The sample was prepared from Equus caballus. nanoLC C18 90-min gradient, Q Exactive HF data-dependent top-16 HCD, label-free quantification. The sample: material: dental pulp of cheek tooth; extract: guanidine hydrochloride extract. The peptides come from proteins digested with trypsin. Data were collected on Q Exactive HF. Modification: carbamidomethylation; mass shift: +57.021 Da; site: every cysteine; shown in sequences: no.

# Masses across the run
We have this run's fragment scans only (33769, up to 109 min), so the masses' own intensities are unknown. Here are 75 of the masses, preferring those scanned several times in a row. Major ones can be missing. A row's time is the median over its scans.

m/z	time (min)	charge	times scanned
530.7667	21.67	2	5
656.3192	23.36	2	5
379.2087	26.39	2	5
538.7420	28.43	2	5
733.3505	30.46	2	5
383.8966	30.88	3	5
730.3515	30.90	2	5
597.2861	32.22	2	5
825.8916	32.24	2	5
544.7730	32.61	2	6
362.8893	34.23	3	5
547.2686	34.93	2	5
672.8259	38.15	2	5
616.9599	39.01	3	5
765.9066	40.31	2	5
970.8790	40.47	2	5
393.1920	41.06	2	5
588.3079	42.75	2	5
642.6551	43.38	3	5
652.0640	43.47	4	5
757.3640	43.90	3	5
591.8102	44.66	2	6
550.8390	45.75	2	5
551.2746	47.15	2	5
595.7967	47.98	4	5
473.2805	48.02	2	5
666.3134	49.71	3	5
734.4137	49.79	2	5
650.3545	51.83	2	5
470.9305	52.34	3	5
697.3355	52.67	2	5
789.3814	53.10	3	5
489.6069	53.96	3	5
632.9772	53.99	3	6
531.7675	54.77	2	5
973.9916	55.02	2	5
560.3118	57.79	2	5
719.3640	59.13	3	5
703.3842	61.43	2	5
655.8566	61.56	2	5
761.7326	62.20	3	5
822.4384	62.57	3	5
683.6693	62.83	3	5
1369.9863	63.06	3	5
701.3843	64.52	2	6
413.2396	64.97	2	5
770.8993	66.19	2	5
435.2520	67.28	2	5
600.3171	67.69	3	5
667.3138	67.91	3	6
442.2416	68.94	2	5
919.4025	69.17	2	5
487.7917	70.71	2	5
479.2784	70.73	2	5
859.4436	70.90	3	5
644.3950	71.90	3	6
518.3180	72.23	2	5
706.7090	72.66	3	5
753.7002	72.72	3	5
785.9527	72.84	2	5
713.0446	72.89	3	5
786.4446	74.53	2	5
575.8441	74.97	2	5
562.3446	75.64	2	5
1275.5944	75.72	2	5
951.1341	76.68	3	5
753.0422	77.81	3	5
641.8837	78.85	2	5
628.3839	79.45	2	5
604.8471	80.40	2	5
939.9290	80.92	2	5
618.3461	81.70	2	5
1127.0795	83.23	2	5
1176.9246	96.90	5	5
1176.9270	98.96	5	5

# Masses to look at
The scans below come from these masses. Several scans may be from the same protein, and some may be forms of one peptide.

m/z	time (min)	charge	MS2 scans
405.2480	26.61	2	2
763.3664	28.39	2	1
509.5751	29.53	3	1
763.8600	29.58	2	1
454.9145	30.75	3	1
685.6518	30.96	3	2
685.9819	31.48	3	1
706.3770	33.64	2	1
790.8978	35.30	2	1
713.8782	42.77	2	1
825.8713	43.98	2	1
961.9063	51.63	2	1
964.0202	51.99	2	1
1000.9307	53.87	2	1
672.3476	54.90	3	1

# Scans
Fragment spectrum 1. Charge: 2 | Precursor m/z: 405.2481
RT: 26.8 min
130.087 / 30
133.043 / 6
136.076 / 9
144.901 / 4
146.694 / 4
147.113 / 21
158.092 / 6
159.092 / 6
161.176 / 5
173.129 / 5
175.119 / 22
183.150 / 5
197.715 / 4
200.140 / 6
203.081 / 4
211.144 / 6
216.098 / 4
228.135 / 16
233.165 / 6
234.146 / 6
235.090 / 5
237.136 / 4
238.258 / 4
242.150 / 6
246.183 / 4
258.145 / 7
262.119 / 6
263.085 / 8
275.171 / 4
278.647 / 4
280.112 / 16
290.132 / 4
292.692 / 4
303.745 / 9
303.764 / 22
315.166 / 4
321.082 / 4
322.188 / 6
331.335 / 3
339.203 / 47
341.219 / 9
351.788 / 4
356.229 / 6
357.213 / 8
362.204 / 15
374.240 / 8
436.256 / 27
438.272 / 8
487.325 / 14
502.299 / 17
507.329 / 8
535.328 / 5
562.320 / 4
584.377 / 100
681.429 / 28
Hits: {"GAPPLQVK": 0.99}
Annotated peaks: 147.11 y1 | 246.18 y2 | 374.24 y3 | 487.33 y4 | 584.38 y5 | 292.69 y5(2+) | 681.43 y6 | 341.22 y6(2+) | 436.26 b5 | 130.09 y1-NH3 | 356.23 y3-H2O | 357.21 y3-NH3 | 183.15 internal PL-CO | 200.14 internal QV-CO | 211.14 internal PL | 228.14 internal QV | 242.15 internal LQ | 339.20 internal PLQ | 438.27 internal PLQV | 535.33 internal PPLQV

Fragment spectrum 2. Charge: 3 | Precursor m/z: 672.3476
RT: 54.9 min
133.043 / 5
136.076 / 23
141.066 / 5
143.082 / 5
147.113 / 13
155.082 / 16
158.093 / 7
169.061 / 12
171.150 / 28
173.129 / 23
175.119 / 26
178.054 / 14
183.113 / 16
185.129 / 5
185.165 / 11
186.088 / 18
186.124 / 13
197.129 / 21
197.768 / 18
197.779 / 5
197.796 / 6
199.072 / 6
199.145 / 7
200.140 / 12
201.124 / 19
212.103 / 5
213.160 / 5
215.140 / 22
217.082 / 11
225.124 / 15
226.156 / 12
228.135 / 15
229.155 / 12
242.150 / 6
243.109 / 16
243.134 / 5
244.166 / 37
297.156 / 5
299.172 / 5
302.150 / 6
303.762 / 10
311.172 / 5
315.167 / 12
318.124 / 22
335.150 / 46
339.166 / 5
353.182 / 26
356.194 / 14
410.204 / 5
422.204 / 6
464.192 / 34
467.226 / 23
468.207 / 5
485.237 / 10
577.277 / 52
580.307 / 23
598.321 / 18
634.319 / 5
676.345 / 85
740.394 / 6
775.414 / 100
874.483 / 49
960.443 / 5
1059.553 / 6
Hits: {"ELQNIAASEGQVVVLECR": 0.99}
Annotated peaks: 175.12 y1 | 335.15 y2 | 464.19 y3 | 577.28 y4 | 676.35 y5 | 775.41 y6 | 874.48 y7 | 243.13 b2 | 485.24 b4 | 598.32 b5 | 740.39 b7 | 158.09 y1-NH3 | 318.12 y2-NH3 | 225.12 b2-H2O | 353.18 b3-H2O | 467.23 b4-H2O | 468.21 b4-NH3 | 580.31 b5-H2O | 215.14 a2 | 143.08 internal AA | 171.15 internal VV-CO | 185.13 internal IA | 185.17 internal VL-CO | 186.09 internal GQ | 199.07 internal SE-H2O | 199.15 internal VV | 200.14 internal NI-CO | 213.16 internal VL | 217.08 internal SE | 228.14 internal NI | 242.15 internal LQ | 243.11 internal QN | 299.17 internal NIA | 356.19 internal LQN | 133.04 imm C(cam)

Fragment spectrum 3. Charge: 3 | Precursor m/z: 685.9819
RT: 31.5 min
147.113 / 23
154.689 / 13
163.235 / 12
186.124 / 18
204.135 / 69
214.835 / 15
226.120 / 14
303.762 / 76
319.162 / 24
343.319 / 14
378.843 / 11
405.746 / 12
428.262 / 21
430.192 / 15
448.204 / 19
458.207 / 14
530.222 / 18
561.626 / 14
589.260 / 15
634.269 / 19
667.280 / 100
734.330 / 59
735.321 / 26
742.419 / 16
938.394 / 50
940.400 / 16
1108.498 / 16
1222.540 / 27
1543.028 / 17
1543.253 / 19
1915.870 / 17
Hits: {"DEERHVGDLGNVTADEN[Deamidated]GK": 0.99}
Annotated peaks: 147.11 y1 | 204.14 y2 | 319.16 y3 | 448.20 y4 | 634.27 y6 | 735.32 y7 | 530.22 b4 | 667.28 b5 | 938.39 b8 | 1108.50 b10 | 1222.54 b11 | 186.12 y2-H2O | 430.19 y4-H2O

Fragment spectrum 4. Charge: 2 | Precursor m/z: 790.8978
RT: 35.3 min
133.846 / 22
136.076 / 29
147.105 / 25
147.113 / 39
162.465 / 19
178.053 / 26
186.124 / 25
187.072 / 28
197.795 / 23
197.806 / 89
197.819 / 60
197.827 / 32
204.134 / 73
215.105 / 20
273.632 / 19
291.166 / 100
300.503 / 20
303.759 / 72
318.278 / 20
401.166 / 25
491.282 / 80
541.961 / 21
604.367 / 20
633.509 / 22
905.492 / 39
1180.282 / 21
Hits: {"ADVDM[Oxidation]KDSVISLSGK": 0.99}
Annotated peaks: 147.11 y1 | 204.13 y2 | 291.17 y3 | 491.28 y5 | 604.37 y6 | 905.49 y9 | 187.07 b2 | 401.17 b4 | 186.12 y2-H2O | 215.11 internal DV

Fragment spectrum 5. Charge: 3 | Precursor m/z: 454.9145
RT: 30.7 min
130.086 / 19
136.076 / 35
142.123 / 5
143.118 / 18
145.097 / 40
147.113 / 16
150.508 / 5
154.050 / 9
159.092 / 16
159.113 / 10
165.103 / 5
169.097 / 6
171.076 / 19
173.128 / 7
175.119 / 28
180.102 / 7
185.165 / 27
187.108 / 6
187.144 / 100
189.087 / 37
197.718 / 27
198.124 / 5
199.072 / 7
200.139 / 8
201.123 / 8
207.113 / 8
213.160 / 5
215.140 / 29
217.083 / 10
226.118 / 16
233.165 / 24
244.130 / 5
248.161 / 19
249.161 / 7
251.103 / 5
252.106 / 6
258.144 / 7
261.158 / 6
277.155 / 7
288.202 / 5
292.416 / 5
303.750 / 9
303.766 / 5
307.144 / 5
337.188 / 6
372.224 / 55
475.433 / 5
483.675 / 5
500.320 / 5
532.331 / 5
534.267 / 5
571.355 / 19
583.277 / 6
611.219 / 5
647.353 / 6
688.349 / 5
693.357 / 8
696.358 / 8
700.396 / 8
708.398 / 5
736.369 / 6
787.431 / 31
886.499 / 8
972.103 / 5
Hits: {"ESFIVSEAKPQK": 0.99}
Annotated peaks: 147.11 y1 | 372.22 y3 | 500.32 y4 | 571.36 y5 | 700.40 y6 | 787.43 y7 | 886.50 y8 | 217.08 b2 | 130.09 y1-NH3 | 258.14 y2-NH3 | 199.07 b2-H2O | 189.09 a2

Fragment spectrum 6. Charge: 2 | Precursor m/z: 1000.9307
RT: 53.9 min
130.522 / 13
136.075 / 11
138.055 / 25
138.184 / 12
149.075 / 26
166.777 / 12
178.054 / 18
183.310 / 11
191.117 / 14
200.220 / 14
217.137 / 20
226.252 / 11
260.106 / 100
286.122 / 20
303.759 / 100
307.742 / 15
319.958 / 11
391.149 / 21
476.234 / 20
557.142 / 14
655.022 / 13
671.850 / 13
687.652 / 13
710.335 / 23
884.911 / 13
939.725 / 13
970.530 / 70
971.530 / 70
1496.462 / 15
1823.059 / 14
Hits: {"MQMLEDEDDLAYAEAEK": 0.90}
Annotated peaks: 476.23 y4 | 710.34 y6 | 260.11 b2 | 391.15 b3 | 136.08 imm Y

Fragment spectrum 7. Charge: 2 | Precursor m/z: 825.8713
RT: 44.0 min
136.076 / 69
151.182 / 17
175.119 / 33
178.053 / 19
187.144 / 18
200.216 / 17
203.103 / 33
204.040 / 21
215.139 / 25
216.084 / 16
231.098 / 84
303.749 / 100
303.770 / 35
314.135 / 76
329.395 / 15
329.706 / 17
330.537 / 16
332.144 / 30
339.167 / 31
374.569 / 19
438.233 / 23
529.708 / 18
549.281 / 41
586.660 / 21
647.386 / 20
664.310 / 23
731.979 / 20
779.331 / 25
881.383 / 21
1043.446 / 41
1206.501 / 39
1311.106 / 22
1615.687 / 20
Hits: {"TETLYYTDDTAMAR": 0.99}
Annotated peaks: 175.12 y1 | 549.28 y5 | 664.31 y6 | 779.33 y7 | 1043.45 y9 | 1206.50 y10 | 231.10 b2 | 332.14 b3 | 314.14 b3-H2O | 203.10 a2 | 187.14 internal TL-CO | 215.14 internal TL | 136.08 imm Y

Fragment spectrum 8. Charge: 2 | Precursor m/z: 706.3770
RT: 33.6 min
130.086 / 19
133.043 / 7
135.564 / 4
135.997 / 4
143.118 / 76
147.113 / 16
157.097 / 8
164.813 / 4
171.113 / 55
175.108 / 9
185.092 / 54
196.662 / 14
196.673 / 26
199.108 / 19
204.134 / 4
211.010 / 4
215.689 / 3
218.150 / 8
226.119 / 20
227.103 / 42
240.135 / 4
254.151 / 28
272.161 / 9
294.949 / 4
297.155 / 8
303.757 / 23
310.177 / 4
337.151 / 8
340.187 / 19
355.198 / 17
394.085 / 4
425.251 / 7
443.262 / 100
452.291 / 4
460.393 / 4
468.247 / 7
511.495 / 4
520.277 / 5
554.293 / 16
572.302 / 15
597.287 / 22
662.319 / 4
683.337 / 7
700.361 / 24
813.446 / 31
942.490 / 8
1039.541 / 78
Hits: {"AVTTPEIQEPQAK": 0.99}
Annotated peaks: 147.11 y1 | 218.15 y2 | 443.26 y4 | 572.30 y5 | 700.36 y6 | 813.45 y7 | 942.49 y8 | 1039.54 y9 | 520.28 y9(2+) | 171.11 b2 | 272.16 b3 | 130.09 y1-NH3 | 425.25 y4-H2O | 554.29 y5-H2O | 683.34 y6-NH3 | 254.15 b3-H2O | 355.20 b4-H2O | 143.12 a2 | 199.11 internal TP | 226.12 internal PQ | 227.10 internal PE | 297.16 internal PQA | 340.19 internal PEI | 468.25 internal PEIQ | 597.29 internal PEIQE

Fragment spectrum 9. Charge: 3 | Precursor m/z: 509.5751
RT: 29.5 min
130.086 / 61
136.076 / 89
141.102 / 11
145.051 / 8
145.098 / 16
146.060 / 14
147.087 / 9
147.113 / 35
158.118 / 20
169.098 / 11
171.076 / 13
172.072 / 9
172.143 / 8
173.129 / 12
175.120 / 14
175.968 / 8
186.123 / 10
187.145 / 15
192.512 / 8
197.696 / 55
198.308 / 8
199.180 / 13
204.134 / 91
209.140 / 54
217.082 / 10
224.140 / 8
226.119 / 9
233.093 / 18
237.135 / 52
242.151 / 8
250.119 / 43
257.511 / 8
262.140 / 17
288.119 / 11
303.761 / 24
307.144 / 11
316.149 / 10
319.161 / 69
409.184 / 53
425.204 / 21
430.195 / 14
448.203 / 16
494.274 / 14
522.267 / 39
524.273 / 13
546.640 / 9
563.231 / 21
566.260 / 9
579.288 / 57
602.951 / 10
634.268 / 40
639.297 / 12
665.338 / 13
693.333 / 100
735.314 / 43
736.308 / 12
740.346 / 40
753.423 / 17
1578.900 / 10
Compared with scan 3, this peptide measures about 529.22 Da lighter. The peaks in common include scan 3's y1, y2, y3, y4, y6 and y7. Moved by the same mass: scan 3's b8 to 409.18 (b4 here), b10 to 579.29 (b6 here), b11 to 693.33 (b7 here).
Hits: {"HVGDLGNVTADEN[Deamidated]GK": 0.99}
Annotated peaks: 147.11 y1 | 204.13 y2 | 319.16 y3 | 448.20 y4 | 563.23 y5 | 634.27 y6 | 735.31 y7 | 237.14 b2 | 409.18 b4 | 522.27 b5 | 579.29 b6 | 693.33 b7 | 130.09 y1-NH3 | 186.12 y2-H2O | 430.20 y4-H2O | 209.14 a2 | 494.27 a5 | 665.34 a7 | 172.07 internal GN | 288.12 internal TAD

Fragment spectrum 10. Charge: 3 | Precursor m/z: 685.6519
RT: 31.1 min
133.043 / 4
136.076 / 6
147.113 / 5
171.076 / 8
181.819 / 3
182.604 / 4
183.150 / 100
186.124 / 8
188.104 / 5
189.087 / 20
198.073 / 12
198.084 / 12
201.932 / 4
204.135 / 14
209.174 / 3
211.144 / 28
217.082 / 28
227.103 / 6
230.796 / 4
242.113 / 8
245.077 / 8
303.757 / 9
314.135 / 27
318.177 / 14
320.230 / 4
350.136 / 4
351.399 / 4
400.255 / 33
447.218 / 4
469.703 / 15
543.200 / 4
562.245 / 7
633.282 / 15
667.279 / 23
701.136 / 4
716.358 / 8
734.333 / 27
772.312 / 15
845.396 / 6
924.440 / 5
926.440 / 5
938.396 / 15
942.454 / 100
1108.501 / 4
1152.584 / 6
Compared with scan 3, the neutral mass is about 0.99 Da lighter. Recurring here: scan 3's b5, b8, b10, y1 and y2. Shifted by that mass: scan 3's y3 to 318.18, y4 to 447.22, y6 to 633.28, y7 to 734.33.
Hits: {"DEERHVGDLGNVTADENGK": 0.99}
Annotated peaks: 147.11 y1 | 204.14 y2 | 318.18 y3 | 447.22 y4 | 562.25 y5 | 633.28 y6 | 734.33 y7 | 245.08 b2 | 667.28 b5 | 938.40 b8 | 469.70 b8(2+) | 1108.50 b10 | 186.12 y2-H2O | 217.08 a2
Looks chimeric with: SEPIPESNDGPVK (2+), giving 314.14 b3 | 400.26 y4 | 716.36 y7 | 845.40 y8 | 942.45 y9 | 1152.58 y11

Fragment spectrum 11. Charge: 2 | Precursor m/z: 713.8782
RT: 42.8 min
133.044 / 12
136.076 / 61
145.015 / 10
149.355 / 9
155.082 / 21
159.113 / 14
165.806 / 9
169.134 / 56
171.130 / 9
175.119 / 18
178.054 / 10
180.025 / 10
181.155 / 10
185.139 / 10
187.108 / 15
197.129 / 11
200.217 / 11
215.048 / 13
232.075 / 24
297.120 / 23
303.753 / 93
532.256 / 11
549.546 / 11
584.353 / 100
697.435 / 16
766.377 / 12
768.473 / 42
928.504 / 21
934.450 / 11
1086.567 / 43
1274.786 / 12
Hits: {"SVGPGTCALPLAQR": 0.99}
Annotated peaks: 175.12 y1 | 584.35 y5 | 697.44 y6 | 768.47 y7 | 928.50 y8 | 1086.57 y10 | 187.11 b2 | 159.11 a2 | 133.04 imm C(cam)

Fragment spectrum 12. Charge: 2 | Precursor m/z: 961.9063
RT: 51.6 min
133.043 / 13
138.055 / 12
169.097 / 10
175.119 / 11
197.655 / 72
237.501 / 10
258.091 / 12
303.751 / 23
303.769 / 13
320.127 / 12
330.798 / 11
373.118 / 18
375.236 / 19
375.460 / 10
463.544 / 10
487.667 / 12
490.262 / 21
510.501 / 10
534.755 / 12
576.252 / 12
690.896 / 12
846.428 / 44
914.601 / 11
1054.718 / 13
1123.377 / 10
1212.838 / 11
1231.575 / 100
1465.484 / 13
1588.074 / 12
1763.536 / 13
Hits: {"FDGPCDPCQGALDDLSR": 0.90}
Annotated peaks: 175.12 y1 | 375.24 y3 | 490.26 y4 | 846.43 y8 | 1231.58 y11 | 320.13 b3 | 373.12 internal PCD | 133.04 imm C(cam)

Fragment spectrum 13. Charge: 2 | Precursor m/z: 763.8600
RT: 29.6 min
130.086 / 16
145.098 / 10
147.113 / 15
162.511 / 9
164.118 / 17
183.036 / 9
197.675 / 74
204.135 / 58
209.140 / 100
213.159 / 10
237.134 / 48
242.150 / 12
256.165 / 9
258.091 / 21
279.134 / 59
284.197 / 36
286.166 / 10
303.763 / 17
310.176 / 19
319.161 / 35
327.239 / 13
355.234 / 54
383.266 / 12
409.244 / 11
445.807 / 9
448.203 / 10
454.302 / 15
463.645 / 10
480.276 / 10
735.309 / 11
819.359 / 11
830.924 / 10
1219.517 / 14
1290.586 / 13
Same neutral mass as scan 9, at another charge and at about the same time. The peaks in common include that scan's b2, y1, y2, y3, y4 and y7.
Hits: {"HVGDLGNVTADEN[Deamidated]GK": 0.90}
Annotated peaks: 147.11 y1 | 204.14 y2 | 319.16 y3 | 448.20 y4 | 735.31 y7 | 1290.59 y13 | 237.13 b2 | 130.09 y1-NH3 | 209.14 a2

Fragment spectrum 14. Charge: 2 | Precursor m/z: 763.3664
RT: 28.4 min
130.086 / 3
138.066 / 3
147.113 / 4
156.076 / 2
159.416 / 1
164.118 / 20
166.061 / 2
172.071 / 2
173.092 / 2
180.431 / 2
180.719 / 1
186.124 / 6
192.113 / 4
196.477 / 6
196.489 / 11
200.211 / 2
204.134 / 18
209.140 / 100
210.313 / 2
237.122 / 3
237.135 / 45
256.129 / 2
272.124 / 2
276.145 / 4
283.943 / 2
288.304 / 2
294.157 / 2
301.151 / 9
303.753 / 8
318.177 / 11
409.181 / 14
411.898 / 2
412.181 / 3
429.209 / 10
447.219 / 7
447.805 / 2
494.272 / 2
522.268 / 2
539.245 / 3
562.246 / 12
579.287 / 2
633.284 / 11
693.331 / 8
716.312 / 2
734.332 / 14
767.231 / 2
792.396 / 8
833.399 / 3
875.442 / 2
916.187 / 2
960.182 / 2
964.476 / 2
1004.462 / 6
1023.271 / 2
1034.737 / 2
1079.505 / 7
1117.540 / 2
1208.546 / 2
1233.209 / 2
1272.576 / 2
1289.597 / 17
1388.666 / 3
Against scan 9, this peptide measures about 0.99 Da lighter. The peaks in common include that scan's b2, b4, b5, b6, b7, y1 and y2. Moved by the same mass: that scan's y3 to 318.18, y4 to 447.22, y5 to 562.25, y6 to 633.28, y7 to 734.33.
Hits: {"HVGDLGNVTADENGK": 0.99}
Annotated peaks: 147.11 y1 | 204.13 y2 | 318.18 y3 | 447.22 y4 | 562.25 y5 | 633.28 y6 | 734.33 y7 | 833.40 y8 | 1004.46 y10 | 1117.54 y11 | 1289.60 y13 | 1388.67 y14 | 237.14 b2 | 294.16 b3 | 409.18 b4 | 522.27 b5 | 579.29 b6 | 693.33 b7 | 792.40 b8 | 964.48 b10 | 1079.51 b11 | 1208.55 b12 | 130.09 y1-NH3 | 186.12 y2-H2O | 301.15 y3-NH3 | 429.21 y4-H2O | 716.31 y7-H2O | 1272.58 y13-NH3 | 276.15 b3-H2O | 875.44 b9-H2O | 209.14 a2 | 494.27 a5 | 172.07 internal GN | 173.09 internal TA | 272.12 internal VGD

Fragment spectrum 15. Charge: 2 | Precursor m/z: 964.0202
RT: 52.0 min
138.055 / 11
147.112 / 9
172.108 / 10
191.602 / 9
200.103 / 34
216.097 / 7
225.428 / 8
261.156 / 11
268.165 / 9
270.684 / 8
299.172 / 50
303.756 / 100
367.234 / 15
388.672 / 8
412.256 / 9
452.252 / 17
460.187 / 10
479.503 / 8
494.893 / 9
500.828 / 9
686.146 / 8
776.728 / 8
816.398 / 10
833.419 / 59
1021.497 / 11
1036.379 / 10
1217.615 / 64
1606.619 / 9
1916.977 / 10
Hits: {"QAVLGAGLPVSTPCTTINK": 0.90}
Annotated peaks: 147.11 y1 | 261.16 y2 | 833.42 y7 | 1021.50 y9 | 1217.62 y11 | 200.10 b2 | 299.17 b3 | 412.26 b4 | 816.40 y7-NH3 | 452.25 b5-NH3 | 172.11 a2 | 268.17 internal GLP | 367.23 internal GLPV | 460.19 internal TPCT

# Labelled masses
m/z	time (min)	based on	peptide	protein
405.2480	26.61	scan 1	GAPPLQVK	PALLD
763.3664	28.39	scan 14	HVGDLGNVTADENGK	SOD1
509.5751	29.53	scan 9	HVGDLGNVTADEN[Deamidated]GK	SOD1
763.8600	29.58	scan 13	HVGDLGNVTADEN[Deamidated]GK	SOD1
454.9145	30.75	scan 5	ESFIVSEAKPQK	VIT
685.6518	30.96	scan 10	DEERHVGDLGNVTADENGK	SOD1
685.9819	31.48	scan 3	DEERHVGDLGNVTADEN[Deamidated]GK	SOD1
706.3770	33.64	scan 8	AVTTPEIQEPQAK	MARCKSL1
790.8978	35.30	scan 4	ADVDM[Oxidation]KDSVISLSGK	SOD1
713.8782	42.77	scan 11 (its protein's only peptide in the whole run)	SVGPGTCALPLAQR	LTBP2 (rests on one peptide)
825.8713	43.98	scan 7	TETLYYTDDTAMAR	ADPRS
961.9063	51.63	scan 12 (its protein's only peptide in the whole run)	FDGPCDPCQGALDDLSR	AGRN (rests on one peptide)
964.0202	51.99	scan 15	QAVLGAGLPVSTPCTTINK	ACAT1
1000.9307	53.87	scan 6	MQMLEDEDDLAYAEAEK	DYNC1H1
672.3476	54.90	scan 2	ELQNIAASEGQVVVLECR	PALLD

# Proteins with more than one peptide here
- Scans 1 and 2: 2 peptides of Palladin (PALLD, A0A3Q2HKA8). These scans cover residues 507-524 and 527-534 of its 1449 residues.
- Scans 3, 4, 9, 10, 13 and 14: 3 peptides of Superoxide dismutase [Cu-Zn] (SOD1, P00443). These scans cover residues 77-110 of its 154 residues.